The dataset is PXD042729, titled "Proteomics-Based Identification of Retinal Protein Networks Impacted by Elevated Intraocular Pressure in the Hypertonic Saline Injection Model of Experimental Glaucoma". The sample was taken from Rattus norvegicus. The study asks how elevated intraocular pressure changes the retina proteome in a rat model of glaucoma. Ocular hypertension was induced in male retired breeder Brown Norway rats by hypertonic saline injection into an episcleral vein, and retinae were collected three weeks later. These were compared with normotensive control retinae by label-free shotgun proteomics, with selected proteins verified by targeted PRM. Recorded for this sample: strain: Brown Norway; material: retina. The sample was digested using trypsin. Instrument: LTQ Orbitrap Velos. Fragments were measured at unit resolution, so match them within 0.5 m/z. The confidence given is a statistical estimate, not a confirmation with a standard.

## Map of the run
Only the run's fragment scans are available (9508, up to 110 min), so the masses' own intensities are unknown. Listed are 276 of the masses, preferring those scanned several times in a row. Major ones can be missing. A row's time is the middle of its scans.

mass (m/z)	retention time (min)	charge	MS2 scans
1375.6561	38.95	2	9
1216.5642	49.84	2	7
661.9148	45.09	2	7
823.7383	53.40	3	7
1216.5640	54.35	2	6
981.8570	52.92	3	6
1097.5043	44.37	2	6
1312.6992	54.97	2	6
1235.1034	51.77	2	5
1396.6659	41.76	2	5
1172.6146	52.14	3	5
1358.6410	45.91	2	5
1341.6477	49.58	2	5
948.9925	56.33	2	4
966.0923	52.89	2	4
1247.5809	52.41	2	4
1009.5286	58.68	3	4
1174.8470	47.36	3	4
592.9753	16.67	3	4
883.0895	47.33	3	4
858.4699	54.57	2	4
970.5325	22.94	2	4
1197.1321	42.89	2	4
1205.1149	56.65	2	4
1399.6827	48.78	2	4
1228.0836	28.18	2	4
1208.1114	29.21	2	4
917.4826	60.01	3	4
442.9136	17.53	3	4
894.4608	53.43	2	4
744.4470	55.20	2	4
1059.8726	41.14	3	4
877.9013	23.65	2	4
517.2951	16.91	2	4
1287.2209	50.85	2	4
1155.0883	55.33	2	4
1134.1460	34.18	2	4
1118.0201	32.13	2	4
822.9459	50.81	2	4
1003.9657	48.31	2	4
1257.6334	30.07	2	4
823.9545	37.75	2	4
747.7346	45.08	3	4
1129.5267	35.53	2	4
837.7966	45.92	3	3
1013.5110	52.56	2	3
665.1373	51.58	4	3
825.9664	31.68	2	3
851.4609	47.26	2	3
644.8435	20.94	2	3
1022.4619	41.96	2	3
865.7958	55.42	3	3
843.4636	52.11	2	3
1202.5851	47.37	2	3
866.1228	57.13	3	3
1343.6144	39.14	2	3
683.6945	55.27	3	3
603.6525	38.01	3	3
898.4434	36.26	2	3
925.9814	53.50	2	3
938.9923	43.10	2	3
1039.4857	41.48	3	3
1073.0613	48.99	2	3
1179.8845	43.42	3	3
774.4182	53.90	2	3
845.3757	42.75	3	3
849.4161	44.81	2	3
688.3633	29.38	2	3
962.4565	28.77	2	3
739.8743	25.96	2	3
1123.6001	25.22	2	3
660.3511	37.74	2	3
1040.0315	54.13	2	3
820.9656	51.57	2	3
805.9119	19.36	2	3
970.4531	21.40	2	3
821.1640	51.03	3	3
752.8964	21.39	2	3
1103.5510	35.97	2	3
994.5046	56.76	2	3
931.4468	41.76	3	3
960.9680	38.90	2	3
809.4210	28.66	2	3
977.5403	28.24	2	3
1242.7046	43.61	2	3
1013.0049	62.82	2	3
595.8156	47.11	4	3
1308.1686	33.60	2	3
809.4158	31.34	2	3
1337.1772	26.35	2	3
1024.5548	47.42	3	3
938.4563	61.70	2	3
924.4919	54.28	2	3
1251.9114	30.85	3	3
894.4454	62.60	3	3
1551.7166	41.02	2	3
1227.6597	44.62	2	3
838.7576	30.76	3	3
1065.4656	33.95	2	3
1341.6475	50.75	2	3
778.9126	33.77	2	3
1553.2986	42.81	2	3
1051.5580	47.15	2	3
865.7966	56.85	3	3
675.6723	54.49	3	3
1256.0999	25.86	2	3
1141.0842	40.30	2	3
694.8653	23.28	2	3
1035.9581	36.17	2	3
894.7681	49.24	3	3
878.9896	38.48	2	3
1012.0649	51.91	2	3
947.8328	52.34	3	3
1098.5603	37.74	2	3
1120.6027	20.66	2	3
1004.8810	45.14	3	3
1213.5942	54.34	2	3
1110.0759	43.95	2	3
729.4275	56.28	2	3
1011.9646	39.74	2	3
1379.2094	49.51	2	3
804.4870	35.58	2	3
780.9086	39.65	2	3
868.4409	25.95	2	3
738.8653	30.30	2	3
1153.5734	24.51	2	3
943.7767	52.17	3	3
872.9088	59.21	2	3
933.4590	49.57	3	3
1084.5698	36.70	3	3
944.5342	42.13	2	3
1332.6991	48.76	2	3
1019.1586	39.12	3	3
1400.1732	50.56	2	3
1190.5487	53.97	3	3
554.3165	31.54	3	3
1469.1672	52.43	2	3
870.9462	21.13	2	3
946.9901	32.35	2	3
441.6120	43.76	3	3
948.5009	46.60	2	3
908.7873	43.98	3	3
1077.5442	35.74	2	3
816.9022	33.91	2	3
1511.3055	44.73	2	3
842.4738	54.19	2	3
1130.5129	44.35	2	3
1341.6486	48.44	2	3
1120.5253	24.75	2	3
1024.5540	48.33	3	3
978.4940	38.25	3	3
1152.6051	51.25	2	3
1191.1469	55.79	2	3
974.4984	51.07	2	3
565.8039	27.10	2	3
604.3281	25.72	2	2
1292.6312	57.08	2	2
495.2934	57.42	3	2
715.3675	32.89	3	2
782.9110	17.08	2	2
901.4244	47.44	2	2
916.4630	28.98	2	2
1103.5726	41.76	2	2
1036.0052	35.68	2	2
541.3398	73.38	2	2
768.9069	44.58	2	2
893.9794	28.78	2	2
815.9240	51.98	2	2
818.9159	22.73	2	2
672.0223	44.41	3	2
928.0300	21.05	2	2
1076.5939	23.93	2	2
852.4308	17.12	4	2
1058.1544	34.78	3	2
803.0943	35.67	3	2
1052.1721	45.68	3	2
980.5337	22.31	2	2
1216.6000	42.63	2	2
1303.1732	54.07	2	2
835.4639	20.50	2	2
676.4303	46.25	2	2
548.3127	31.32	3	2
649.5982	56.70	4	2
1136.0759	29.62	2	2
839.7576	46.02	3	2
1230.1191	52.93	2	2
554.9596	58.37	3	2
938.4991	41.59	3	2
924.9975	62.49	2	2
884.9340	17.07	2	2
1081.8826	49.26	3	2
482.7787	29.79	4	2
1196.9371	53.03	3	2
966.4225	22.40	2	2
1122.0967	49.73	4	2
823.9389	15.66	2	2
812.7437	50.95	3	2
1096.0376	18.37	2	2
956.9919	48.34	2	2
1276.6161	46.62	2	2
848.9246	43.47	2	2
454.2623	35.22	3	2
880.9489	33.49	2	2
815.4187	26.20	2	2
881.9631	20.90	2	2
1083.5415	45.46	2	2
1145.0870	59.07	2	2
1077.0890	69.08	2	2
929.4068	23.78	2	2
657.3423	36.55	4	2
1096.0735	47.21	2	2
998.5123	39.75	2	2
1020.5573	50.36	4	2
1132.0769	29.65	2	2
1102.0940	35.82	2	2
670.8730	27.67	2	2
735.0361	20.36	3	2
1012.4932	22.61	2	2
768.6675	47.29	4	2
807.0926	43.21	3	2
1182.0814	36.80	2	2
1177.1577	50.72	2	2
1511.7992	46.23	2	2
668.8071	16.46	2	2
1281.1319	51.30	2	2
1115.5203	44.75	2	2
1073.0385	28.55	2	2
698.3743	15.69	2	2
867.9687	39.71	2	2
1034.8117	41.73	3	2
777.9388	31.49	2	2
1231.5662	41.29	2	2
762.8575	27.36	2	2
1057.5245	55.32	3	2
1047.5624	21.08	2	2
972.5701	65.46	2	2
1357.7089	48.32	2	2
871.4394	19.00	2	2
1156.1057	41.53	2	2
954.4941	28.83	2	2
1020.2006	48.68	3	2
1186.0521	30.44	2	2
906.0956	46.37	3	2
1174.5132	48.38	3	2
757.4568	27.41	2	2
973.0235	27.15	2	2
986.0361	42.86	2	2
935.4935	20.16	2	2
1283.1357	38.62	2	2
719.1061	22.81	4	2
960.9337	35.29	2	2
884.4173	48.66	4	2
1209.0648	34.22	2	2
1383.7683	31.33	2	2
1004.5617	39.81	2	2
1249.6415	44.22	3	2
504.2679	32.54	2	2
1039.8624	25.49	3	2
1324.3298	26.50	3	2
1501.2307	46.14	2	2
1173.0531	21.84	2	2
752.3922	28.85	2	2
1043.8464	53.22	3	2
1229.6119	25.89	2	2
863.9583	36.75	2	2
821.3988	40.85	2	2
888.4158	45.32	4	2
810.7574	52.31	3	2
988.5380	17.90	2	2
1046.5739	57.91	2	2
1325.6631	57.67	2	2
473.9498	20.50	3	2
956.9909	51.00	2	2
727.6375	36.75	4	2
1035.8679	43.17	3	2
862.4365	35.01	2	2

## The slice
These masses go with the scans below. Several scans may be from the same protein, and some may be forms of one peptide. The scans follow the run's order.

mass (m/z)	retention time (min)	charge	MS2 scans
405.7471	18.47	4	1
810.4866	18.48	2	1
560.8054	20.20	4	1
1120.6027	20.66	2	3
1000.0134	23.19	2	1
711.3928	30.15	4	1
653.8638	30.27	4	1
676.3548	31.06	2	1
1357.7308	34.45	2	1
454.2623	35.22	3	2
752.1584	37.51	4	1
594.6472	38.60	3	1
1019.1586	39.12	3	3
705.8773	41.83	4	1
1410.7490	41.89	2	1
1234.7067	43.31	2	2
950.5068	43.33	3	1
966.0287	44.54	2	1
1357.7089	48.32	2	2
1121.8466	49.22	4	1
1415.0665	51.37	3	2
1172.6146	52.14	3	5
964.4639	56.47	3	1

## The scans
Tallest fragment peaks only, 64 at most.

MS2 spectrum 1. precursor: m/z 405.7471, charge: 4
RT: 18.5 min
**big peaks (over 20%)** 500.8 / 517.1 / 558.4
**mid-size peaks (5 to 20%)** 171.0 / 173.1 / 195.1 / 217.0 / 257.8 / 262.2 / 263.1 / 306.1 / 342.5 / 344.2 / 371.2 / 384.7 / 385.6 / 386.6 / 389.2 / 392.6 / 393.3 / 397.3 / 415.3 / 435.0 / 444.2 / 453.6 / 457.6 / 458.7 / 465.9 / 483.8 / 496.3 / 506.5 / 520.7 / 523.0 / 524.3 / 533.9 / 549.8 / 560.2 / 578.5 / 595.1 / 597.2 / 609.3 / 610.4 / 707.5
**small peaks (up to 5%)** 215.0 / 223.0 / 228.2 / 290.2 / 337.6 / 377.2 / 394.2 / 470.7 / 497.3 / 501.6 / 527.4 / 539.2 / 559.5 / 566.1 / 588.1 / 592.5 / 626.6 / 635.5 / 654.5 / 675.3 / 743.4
Assigned peaks:
b3 228.2
y2 262.2
y8^3+ or b9^3+ 306.1
y3 377.2
y8^2+ or b9^2+ 458.7
y14^3+ 517.1
b11^2+ 558.4
Top hit: AGVHVKLPLLSKDSR, 80%

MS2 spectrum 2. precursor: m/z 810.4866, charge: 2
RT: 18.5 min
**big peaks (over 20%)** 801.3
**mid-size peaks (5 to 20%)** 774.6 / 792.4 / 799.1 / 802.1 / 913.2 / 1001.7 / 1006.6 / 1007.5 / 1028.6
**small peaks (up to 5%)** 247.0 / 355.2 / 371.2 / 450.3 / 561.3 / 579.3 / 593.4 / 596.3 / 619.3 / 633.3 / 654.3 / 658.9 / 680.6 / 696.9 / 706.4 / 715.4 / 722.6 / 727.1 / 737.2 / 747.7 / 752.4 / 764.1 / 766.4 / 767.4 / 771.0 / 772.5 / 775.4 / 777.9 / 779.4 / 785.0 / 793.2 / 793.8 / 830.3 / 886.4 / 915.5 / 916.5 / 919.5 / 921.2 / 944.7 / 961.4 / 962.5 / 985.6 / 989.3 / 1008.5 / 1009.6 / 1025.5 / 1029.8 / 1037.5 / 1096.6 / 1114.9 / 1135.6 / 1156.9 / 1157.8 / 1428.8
Assigned peaks:
y12^2+ 696.9
parent-H2O^2+ 801.3
Top hit: AGVHVKLPLLSKDSR, 50%

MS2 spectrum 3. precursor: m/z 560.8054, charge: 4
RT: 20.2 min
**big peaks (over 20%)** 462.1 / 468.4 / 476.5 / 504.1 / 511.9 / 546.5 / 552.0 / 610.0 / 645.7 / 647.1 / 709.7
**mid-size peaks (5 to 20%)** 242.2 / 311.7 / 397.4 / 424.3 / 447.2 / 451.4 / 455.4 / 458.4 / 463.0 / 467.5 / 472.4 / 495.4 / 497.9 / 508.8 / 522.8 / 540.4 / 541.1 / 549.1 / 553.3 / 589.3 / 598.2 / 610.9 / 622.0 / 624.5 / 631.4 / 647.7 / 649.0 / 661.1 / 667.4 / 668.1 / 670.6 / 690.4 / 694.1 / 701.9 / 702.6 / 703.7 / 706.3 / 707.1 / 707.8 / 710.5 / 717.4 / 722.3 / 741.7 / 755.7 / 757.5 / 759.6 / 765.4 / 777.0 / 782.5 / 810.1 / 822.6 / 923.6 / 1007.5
Assigned peaks:
b2 242.2
y13^3+ 468.4
y8^2+ 472.4
b8^2+ 476.5
b14^3+ 508.8
b9^2+ 511.9
y9^2+ 522.8
b10-H2O^2+ 546.5
y5 589.3
y11^2+ 610.0
y12^2+ 645.7
y18^3+ 667.4
y13^2+ 701.9
b6-H2O or b13^2+ 706.3
y6 717.4
Top hit: IKHEDTNLASSTIIKEGIDR, 99%

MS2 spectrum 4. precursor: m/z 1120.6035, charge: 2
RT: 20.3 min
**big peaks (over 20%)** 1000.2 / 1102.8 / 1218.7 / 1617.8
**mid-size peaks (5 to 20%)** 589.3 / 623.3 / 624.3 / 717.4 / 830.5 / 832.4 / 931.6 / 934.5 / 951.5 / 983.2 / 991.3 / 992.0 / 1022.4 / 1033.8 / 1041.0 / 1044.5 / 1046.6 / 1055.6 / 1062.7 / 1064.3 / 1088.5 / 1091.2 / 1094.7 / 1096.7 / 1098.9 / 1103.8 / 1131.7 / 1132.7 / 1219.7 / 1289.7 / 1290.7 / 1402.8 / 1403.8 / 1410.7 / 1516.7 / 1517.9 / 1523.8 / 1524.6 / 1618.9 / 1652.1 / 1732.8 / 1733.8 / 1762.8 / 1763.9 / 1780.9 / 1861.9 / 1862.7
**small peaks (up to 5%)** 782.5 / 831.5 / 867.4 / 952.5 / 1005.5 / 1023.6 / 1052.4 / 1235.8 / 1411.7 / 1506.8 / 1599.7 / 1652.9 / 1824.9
Assigned peaks:
y5 589.3
b5 623.3
b5 iso1 624.3
y6 717.4
y7 830.5
y7 iso1 831.5
y17^2+ 931.6
b8-NH3 934.5
b8 951.5
b8 iso1 952.5
y18-H2O^2+ 991.3
y18^2+ 1000.2
b9-NH3 1005.5
b9 1022.4
b9 iso1 1023.6
y9 1044.5
y19^2+ 1064.3
y10 1131.7
y10 iso1 1132.7
y11 1218.7
y11 iso1 1219.7
y12 1289.7
y12 iso1 1290.7
y13 1402.8
y13 iso1 1403.8
b13 1410.7
b13 iso1 1411.7
b14-NH3 1506.8
y14 1516.7
y14 iso1 1517.9
b14 1523.8
b14 iso1 1524.6
y15 1617.8
y15 iso1 1618.9
y16 1732.8
y16 iso1 1733.8
b16-H2O 1762.8
b16 1780.9
y17 1861.9
y17 iso1 1862.7
Top hit: IKHEDTNLASSTIIKEGIDR, 99%

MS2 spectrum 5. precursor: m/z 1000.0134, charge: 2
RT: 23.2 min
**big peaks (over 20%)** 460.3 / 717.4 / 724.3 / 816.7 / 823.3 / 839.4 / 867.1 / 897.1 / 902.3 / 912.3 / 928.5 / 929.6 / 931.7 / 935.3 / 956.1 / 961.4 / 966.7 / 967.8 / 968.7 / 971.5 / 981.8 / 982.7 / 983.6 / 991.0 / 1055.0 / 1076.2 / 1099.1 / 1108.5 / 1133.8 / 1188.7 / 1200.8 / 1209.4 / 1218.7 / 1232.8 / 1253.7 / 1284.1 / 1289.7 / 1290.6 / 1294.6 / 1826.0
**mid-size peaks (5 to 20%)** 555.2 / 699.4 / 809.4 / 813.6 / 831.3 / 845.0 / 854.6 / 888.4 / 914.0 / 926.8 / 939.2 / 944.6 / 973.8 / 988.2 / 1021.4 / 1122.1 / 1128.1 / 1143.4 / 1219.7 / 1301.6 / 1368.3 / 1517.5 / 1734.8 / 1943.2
Against scan 4, this peptide measures about 241.18 Da lighter. The peaks in common include scan 4's y6, y11, y12 and y17^2+.
Assigned peaks:
y4 460.3
y6-H2O 699.4
y6 717.4
y15^2+ 809.4
y16^2+ 867.1
y17^2+ 931.7
parent-H2O^2+ 991.0
y11-H2O 1200.8
y11 1218.7
y11 iso1 1219.7
y12 1289.7
y12 iso1 1290.6
Top hit: HEDTNLASSTIIKEGIDR, 90%

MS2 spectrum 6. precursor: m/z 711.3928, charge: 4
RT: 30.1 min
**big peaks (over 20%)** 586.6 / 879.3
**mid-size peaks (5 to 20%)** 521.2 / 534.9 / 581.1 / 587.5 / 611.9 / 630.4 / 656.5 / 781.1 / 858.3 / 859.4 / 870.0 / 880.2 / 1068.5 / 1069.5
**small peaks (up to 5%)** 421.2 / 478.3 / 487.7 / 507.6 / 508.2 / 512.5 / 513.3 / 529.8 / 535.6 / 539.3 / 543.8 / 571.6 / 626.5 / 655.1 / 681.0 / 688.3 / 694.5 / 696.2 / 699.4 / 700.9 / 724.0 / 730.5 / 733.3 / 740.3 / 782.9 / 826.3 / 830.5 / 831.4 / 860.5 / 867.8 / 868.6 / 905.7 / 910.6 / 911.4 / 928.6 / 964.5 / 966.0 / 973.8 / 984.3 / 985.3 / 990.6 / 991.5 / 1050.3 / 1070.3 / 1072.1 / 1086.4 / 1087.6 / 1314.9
Assigned peaks:
y14^3+ 521.2
y16^3+ 586.6
y11^2+ 630.4
y18^3+ 656.5
y12^2+ 681.0
y14^2+ 781.1
b7-H2O 858.3
b7-H2O iso1 859.4
y16-H2O^2+ 870.0
y16^2+ 879.3
y8-NH3 928.6
y18^2+ 984.3
b9 1086.4
b9 iso1 1087.6
Top hit: EIYFHGEPIPVTVTVTNNTEKVVKK, 99%

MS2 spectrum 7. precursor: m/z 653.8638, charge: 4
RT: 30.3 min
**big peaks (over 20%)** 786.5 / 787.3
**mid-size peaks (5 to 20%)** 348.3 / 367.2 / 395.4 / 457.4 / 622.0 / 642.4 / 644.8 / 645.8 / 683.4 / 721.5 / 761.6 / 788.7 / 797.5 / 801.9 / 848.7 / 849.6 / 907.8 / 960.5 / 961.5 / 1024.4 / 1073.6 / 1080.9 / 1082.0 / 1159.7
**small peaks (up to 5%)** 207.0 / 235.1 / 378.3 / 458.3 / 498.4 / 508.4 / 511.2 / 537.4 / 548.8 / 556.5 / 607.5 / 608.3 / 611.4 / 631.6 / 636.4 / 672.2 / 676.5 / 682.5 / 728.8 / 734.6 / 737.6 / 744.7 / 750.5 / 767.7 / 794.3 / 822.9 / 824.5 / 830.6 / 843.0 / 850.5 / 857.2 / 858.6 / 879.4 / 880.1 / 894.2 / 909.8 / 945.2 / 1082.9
Assigned peaks: nothing assigned
Top hit: not identified

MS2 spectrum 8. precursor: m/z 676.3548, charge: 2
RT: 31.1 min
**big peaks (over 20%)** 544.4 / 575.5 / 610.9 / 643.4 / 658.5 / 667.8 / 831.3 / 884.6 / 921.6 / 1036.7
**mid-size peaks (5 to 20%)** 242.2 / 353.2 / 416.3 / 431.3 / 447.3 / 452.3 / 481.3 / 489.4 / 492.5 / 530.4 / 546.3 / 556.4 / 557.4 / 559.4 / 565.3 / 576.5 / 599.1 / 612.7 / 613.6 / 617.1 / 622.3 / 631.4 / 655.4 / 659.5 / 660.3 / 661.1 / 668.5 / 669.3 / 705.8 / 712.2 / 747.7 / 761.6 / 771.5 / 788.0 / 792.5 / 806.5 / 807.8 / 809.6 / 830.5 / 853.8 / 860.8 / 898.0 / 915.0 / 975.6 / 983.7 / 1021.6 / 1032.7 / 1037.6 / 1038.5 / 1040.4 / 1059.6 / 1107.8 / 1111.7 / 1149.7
Assigned peaks:
b4 431.3
y4 489.4
b5 546.3
y5-NH3 559.4
y10^2+ 575.5
y11^2+ 610.9
y6-NH3 658.5
y6-NH3 iso1 659.5
parent-H2O^2+ 667.8
y7 806.5
y8 921.6
y9 1036.7
y9 iso1 1037.6
b10-H2O 1059.6
y10 1149.7
Top hit: MALDDMVSTLKK, 99%

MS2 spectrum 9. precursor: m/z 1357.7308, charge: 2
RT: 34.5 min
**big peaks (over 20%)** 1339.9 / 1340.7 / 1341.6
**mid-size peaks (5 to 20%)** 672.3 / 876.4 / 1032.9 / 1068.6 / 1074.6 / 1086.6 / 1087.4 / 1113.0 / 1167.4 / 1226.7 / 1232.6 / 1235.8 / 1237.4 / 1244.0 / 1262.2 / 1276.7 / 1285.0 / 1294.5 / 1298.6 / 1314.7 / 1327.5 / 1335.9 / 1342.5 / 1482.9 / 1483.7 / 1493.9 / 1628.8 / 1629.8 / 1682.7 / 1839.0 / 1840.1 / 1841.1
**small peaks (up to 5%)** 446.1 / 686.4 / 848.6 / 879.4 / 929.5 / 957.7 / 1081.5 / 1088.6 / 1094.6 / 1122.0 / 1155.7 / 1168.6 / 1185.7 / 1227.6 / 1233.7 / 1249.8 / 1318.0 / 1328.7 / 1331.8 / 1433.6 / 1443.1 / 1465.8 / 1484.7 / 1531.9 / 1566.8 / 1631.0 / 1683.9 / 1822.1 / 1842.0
Assigned peaks:
b5-H2O 672.3
y6-NH3 686.4
a7 848.6
b7 876.4
b9-H2O 1068.6
b9 1086.6
a10 1155.7
y11 1232.6
y11 iso1 1233.7
y12-NH3 1314.7
y12 1331.8
b13 1482.9
b13 iso1 1483.7
y14 1531.9
y15 1628.8
y15 iso1 1629.8
y17-NH3 1822.1
y17 1839.0
y17 iso1 1840.1
Top hit: EIYFHGEPIPVTVTVTNNTEKVVK, 90%

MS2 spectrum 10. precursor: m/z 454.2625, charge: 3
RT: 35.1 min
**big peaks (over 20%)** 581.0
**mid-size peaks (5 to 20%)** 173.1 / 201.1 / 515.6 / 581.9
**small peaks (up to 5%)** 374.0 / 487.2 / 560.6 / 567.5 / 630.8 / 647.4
Assigned peaks:
a2 173.1
b2 201.1
y8^2+ 487.2
y9^2+ 515.6
y4 560.6
y10^2+ 581.0
y11^2+ 630.8
y5 647.4
Top hit: TVMGILVSYHIK, 99%

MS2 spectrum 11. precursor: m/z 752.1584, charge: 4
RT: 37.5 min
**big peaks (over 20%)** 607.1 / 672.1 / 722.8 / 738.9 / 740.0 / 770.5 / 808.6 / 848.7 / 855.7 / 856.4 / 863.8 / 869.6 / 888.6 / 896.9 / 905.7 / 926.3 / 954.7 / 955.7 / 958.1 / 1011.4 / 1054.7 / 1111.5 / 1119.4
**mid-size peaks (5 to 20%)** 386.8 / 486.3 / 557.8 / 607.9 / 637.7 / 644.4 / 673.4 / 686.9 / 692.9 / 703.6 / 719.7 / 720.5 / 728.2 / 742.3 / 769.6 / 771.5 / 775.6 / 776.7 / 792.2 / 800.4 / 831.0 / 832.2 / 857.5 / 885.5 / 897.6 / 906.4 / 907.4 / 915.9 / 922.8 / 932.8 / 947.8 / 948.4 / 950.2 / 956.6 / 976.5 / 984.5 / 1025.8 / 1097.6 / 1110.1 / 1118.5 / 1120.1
Assigned peaks:
b9^2+ 557.8
b11^2+ 672.1
y6 673.4
y7 770.5
b6 800.4
b15^2+ 855.7
y8 885.5
b16^2+ 905.7
y9 984.5
y10 1097.6
b20^2+ 1118.5
Top hit: RDYIDHVSQVEPVDGVVLVDPELVKGK, 99%

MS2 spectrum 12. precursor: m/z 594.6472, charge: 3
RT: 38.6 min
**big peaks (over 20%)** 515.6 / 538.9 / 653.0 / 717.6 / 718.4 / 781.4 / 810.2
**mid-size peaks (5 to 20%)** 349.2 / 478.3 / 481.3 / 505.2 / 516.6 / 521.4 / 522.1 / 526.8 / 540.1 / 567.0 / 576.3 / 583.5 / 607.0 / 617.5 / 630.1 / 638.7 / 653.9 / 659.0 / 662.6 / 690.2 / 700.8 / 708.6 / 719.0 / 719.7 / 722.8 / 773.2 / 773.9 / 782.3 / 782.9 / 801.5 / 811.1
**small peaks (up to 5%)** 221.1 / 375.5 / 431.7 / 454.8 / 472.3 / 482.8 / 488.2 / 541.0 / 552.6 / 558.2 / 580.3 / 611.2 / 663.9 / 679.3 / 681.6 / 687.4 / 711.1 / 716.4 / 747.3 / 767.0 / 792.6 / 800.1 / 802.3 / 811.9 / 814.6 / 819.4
Assigned peaks:
b2 221.1
b3 349.2
y8^2+ 481.3
y13^3+ 521.4
y9^2+ 538.9
y11^2+ or b12^2+ 653.0
y12^2+ 717.6
y13^2+ 781.4
y14^2+ 810.2
Top hit: YGQEDIDVIGLTFRR, 99%

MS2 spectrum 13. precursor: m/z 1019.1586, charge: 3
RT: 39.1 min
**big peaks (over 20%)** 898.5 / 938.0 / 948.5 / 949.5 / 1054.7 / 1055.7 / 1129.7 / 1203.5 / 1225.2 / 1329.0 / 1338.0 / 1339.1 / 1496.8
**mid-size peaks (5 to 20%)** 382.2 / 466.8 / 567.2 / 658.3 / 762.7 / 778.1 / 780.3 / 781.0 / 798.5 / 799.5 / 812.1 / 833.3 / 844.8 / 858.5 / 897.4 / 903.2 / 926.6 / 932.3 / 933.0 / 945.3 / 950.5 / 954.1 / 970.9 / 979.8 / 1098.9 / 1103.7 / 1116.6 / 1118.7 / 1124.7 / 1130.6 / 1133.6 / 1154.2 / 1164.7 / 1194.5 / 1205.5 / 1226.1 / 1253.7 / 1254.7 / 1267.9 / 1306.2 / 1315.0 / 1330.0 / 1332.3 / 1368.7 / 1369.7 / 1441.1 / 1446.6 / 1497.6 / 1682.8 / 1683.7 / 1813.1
Assigned peaks:
b3 382.2
y6 or y13^2+ 798.5
b7 833.3
b15^2+ 844.8
y7 897.4
b8 948.5
b8 iso1 949.5
y16^2+ 970.9
y18^2+ 1054.7
b10 1116.6
y9 1124.7
b20^2+ 1129.7
b21-H2O^2+ or b21-NH3^2+ 1194.5
b21^2+ 1203.5
y21^2+ 1225.2
y10 1253.7
y10 iso1 1254.7
b22^2+ 1267.9
b23^2+ 1332.3
y23^2+ 1338.0
y11 1368.7
y11 iso1 1369.7
b25^2+ 1441.1
y12 1496.8
y14 1682.8
y14 iso1 1683.7
Top hit: LMHPQPEDPAKESVQDENLVFEEFAR, 99%

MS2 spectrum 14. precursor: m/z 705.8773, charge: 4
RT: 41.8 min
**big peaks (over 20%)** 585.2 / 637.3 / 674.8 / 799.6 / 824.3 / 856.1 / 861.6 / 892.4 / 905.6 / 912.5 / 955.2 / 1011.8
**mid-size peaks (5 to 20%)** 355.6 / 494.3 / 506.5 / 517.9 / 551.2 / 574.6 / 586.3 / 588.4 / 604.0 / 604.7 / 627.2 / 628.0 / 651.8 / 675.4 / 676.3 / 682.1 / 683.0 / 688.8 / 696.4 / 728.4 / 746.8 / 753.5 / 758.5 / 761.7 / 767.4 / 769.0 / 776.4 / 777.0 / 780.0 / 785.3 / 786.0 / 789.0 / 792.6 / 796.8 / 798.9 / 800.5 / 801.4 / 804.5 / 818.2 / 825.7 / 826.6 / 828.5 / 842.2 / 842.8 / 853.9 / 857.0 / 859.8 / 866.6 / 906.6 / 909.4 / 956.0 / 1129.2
Compared with scan 11, the neutral mass is about 185.12 Da lighter. The peaks in common include that scan's b15^2+ and b16^2+. Moved by the same mass: that scan's y9 to 799.6 (y7 here), y10 to 912.5 (y8 here).
Assigned peaks:
y9^2+ 506.5
b17^3+ 637.3
y7 799.6
y15^2+ 804.5
b15^2+ 856.1
b24^3+ 892.4
b16^2+ 905.6
y8 912.5
b17^2+ 955.2
y9 or b18^2+ 1011.8
Top hit: RDYIDHVSQVEPVDGVVLVDPELVK, 90%

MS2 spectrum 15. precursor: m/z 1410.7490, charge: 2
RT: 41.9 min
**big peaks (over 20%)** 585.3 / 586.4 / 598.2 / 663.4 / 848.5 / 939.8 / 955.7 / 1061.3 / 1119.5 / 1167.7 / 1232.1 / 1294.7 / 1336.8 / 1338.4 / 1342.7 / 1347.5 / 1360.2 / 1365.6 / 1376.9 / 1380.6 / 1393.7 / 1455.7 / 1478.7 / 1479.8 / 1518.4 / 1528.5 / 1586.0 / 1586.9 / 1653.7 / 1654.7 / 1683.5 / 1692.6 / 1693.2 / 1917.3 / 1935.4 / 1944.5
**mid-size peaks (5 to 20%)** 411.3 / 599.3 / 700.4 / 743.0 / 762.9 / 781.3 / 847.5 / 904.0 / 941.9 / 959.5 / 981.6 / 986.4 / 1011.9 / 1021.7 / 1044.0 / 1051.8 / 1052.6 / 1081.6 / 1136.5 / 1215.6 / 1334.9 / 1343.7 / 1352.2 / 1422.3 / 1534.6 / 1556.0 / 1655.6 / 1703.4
Assigned peaks:
y5 585.3
y5 iso1 586.4
b5 663.4
y6 700.4
y7-H2O 781.3
b8 986.4
b19^2+ 1061.3
y11 1167.7
b11 1342.7
b11 iso1 1343.7
y14 1478.7
y14 iso1 1479.8
b14 1653.7
b14 iso1 1654.7
Top hit: RDYIDHVSQVEPVDGVVLVDPELVK, 90%

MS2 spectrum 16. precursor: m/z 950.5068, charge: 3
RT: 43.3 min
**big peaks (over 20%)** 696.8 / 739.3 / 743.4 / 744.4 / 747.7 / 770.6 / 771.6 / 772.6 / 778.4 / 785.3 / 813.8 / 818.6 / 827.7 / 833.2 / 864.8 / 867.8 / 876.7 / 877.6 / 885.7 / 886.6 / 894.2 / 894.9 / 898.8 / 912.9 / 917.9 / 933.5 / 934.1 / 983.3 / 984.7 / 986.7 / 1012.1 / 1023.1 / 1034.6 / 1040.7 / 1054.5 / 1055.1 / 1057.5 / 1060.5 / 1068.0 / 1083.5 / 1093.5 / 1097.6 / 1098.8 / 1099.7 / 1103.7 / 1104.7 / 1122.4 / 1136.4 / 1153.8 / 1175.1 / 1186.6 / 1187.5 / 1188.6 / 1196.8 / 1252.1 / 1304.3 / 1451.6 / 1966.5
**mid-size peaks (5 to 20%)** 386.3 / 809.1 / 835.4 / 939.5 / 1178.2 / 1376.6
Against scan 11, this peptide measures about 156.11 Da lighter. The peaks in common include scan 11's y7, y8, y9 and y10. Moved by the same mass, divided by the ion's charge: scan 11's b16^2+ to 827.7 (b15^2+ here), b20^2+ to 1040.7 (b19^2+ here).
Assigned peaks:
b6 743.4
y7 770.6
b15-H2O^2+ 818.6
b15^2+ 827.7
y8 885.7
b17^2+ 933.5
b18^2+ 983.3
y9 984.7
b19^2+ 1040.7
y20^2+ 1054.5
b9 1057.5
y10 1097.6
y10 iso1 1098.8
y21^2+ 1103.7
b21^2+ 1153.8
b10 1186.6
b10 iso1 1187.5
y11 1196.8
Top hit: DYIDHVSQVEPVDGVVLVDPELVKGK, 90%

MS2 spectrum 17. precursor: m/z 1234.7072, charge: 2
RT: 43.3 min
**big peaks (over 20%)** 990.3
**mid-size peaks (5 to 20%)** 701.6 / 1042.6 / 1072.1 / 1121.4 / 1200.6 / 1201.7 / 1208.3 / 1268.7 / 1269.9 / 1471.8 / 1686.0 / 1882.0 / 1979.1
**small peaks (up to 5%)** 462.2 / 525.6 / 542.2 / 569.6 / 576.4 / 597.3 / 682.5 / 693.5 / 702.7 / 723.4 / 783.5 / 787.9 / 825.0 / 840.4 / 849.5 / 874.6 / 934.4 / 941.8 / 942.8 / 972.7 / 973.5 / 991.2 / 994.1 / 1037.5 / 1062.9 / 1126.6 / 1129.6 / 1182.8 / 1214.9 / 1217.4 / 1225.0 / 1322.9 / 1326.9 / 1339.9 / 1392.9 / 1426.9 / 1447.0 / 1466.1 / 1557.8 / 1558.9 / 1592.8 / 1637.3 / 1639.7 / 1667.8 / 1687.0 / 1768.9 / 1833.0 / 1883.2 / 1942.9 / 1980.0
Assigned peaks:
a4 462.2
y6 701.6
y6 iso1 702.7
b7 783.5
b8 840.4
y18^2+ 941.8
y19^2+ 990.3
b10 1042.6
y20^2+ 1072.1
y21^2+ 1121.4
b11 1129.6
b12-H2O 1182.8
b12 1200.6
y11 1268.7
y11 iso1 1269.9
y12-NH3 1322.9
y12 1339.9
y13 1426.9
y14 1557.8
y14 iso1 1558.9
b16 1639.7
y16 1686.0
y16 iso1 1687.0
y18 1882.0
y19 1979.1
y19 iso1 1980.0
Top hit: VQVYPPVGAMSAPTQLQLSLLKK, 99%

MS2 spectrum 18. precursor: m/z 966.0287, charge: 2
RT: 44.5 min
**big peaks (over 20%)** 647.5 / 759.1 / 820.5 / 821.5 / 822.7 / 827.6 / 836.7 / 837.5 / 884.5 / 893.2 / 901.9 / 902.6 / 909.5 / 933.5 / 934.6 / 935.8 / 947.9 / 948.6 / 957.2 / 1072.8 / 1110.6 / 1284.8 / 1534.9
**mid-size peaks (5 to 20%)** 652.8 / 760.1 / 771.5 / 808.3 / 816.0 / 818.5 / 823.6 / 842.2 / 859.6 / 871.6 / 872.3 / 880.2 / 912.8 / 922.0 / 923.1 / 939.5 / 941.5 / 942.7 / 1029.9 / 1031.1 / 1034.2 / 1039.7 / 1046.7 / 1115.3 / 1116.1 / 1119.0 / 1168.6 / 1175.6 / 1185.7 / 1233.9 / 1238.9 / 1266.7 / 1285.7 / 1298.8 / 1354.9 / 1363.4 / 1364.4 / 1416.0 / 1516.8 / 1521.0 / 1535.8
Assigned peaks:
y5 647.5
y13^2+ 759.1
b7 771.5
b15^2+ 836.7
y7 859.6
b16^2+ 893.2
y16^2+ 901.9
b8 902.6
b9-H2O 941.5
parent-H2O^2+ 957.2
y9 1029.9
b11 1185.7
b12-H2O 1266.7
b12 1284.8
b12 iso1 1285.7
b14-H2O or y13 1516.8
b14 1534.9
b14 iso1 1535.8
Top hit: EGIDRTVMGILVSYHIK, 99%

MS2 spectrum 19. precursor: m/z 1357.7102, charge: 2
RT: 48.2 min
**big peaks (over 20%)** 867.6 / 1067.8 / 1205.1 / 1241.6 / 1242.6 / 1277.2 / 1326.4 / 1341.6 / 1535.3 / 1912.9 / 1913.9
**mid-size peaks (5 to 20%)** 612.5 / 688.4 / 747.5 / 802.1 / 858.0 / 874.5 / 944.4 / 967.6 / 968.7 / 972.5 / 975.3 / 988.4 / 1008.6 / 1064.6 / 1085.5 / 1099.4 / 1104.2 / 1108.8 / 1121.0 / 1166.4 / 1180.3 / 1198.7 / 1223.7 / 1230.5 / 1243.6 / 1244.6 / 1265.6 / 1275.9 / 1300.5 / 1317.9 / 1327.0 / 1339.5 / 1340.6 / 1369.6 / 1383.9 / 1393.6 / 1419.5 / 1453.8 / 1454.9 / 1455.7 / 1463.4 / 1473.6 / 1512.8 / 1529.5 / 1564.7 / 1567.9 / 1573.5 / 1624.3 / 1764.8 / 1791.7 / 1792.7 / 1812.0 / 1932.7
Assigned peaks:
b8 802.1
y8 988.4
y10-H2O 1166.4
y11 1241.6
y11 iso1 1242.6
y24^2+ 1300.5
y12 1340.6
y13 1453.8
y13 iso1 1454.9
b15-H2O 1455.7
b15 1473.6
y17 1812.0
y18 1912.9
y18 iso1 1913.9
Top hit: GGC(cam)EAIVDTGTSLLVGPVDEVKELQK, 90%

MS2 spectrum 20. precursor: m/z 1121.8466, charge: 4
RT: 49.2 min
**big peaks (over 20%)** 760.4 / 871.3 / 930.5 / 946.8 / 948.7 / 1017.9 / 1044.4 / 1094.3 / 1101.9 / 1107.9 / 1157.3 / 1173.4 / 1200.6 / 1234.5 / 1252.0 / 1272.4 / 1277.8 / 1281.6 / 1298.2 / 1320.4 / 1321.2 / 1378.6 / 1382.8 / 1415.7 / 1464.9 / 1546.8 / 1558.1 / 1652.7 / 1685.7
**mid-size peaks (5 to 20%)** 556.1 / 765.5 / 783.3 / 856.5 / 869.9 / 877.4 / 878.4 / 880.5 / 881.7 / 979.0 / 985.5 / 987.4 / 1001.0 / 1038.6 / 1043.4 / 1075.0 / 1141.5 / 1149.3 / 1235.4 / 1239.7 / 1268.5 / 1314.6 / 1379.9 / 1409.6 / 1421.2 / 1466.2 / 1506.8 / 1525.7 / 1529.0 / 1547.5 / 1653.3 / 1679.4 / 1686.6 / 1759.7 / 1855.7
Assigned peaks:
y7 760.4
b8-NH3 or y23^3+ 880.5
y9 987.4
b28^3+ 1038.6
y29^3+ 1101.9
y20^2+ 1107.9
y21^2+ 1157.3
y31^3+ 1173.4
b21^2+ 1200.6
y33^3+ 1234.5
b22-H2O^2+ 1239.7
b23^2+ 1298.2
y23^2+ 1320.4
y25^2+ 1421.2
y26^2+ 1464.9
y29^2+ 1652.7
b30^2+ 1685.7
Top hit: IKVSVEQIANVVLYSSDYYVKPVASEETQEKVQPNSTLTK, 90%

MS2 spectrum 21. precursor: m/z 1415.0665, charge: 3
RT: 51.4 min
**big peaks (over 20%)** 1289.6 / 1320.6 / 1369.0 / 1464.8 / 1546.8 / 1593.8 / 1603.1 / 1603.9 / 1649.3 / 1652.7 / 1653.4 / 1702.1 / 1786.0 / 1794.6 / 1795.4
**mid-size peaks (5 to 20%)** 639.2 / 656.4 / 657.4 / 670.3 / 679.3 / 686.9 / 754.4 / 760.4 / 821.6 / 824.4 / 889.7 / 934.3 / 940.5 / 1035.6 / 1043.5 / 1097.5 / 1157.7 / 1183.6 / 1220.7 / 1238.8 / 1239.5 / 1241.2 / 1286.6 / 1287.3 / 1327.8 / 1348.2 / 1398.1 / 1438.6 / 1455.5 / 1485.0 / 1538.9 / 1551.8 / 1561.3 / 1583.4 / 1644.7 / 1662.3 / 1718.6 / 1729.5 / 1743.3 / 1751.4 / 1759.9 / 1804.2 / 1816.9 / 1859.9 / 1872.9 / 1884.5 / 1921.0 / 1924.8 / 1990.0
Compared with scan 20, the neutral mass is about 241.18 Da lighter. The peaks in common include that scan's y7, y26^2+ and y29^2+.
Assigned peaks:
b6 656.4
y12^2+ 686.9
y7 760.4
b8-NH3 824.4
b9 940.5
y19^2+ 1043.5
y22^2+ 1238.8
y26^2+ 1464.8
y28-H2O^2+ 1593.8
y28^2+ or y14 1603.1
y29^2+ 1652.7
y30^2+ 1702.1
y32^2+ 1794.6
y17-NH3 1872.9
b36-NH3^2+ or b36-H2O^2+ 1990.0
Top hit: VSVEQIANVVLYSSDYYVKPVASEETQEKVQPNSTLTK, 90%

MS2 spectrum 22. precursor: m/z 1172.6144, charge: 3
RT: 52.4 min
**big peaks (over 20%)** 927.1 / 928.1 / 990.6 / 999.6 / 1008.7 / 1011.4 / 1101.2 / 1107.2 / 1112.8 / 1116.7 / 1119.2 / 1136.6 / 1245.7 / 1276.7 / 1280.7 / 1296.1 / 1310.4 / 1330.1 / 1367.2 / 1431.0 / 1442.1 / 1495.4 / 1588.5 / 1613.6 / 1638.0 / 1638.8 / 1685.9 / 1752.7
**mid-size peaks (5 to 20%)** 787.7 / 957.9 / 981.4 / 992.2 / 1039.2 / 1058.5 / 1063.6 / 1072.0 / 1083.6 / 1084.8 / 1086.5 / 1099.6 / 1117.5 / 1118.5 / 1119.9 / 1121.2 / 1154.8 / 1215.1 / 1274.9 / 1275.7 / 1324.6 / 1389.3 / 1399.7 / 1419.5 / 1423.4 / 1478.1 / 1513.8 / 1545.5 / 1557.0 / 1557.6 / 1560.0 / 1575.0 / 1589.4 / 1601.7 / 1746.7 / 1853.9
Assigned peaks:
y11 1245.7
y22^2+ 1274.9
b12 1280.7
y23^2+ 1310.4
y25^2+ 1431.0
b26^2+ 1442.1
y26^2+ 1495.4
b14 or b28^2+ 1557.0
y28^2+ 1588.5
y29^2+ 1638.0
Top hit: IKVSVEQIANVVLYSSDYYVKPVASEETQEK, 90%

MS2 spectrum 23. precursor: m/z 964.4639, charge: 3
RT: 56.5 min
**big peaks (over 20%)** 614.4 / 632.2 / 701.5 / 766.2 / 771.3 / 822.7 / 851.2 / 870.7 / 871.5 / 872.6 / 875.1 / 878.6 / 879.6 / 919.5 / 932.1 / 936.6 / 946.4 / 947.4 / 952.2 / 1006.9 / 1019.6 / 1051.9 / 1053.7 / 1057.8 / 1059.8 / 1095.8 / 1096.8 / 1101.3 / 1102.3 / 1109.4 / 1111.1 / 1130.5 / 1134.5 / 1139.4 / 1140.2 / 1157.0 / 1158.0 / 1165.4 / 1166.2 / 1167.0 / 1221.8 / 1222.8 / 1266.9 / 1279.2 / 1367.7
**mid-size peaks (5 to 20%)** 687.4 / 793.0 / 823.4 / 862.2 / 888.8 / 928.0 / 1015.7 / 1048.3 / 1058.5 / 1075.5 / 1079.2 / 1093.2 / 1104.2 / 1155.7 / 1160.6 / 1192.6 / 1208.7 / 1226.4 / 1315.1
Assigned peaks: nothing assigned
Top hit: unidentified

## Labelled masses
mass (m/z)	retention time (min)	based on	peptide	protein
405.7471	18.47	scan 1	AGVHVKLPLLSKDSR (uncertain)	Ckmt1, if the peptide is right
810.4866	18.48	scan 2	AGVHVKLPLLSKDSR (only a guess)	Ckmt1, if the peptide is right
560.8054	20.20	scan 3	IKHEDTNLASSTIIKEGIDR	Sag
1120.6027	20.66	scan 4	IKHEDTNLASSTIIKEGIDR	Sag
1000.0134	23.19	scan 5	HEDTNLASSTIIKEGIDR	Sag
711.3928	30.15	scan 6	EIYFHGEPIPVTVTVTNNTEKVVKK	Sag
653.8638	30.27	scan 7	not assigned	-
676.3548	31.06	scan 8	MALDDMVSTLKK	Cct3
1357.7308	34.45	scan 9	EIYFHGEPIPVTVTVTNNTEKVVK	Sag
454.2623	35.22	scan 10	TVMGILVSYHIK	Sag
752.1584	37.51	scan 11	RDYIDHVSQVEPVDGVVLVDPELVKGK	Sag
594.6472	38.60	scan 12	YGQEDIDVIGLTFRR	Sag
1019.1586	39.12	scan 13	LMHPQPEDPAKESVQDENLVFEEFAR	Sag
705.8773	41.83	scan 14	RDYIDHVSQVEPVDGVVLVDPELVK	Sag
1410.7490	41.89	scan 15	RDYIDHVSQVEPVDGVVLVDPELVK	Sag
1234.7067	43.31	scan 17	VQVYPPVGAMSAPTQLQLSLLKK	Sag
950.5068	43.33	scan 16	DYIDHVSQVEPVDGVVLVDPELVKGK	Sag
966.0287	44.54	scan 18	EGIDRTVMGILVSYHIK	Sag
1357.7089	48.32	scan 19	GGC(cam)EAIVDTGTSLLVGPVDEVKELQK	Ctsd
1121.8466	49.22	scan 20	IKVSVEQIANVVLYSSDYYVKPVASEETQEKVQPNSTLTK	Sag
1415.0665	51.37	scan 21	VSVEQIANVVLYSSDYYVKPVASEETQEKVQPNSTLTK	Sag
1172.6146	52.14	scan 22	IKVSVEQIANVVLYSSDYYVKPVASEETQEK	Sag
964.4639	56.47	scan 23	not assigned	-

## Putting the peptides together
- Scans 3, 4, 5, 6, 9, 10, 11, 12, 13, 14, 15, 16, 17, 18, 20, 21 and 22: 15 peptides of S-arrestin (Sag, P15887). These scans cover residues 30-56, 68-82, 89-111, 213-277, 300-331 and 356-381 of its 403 residues.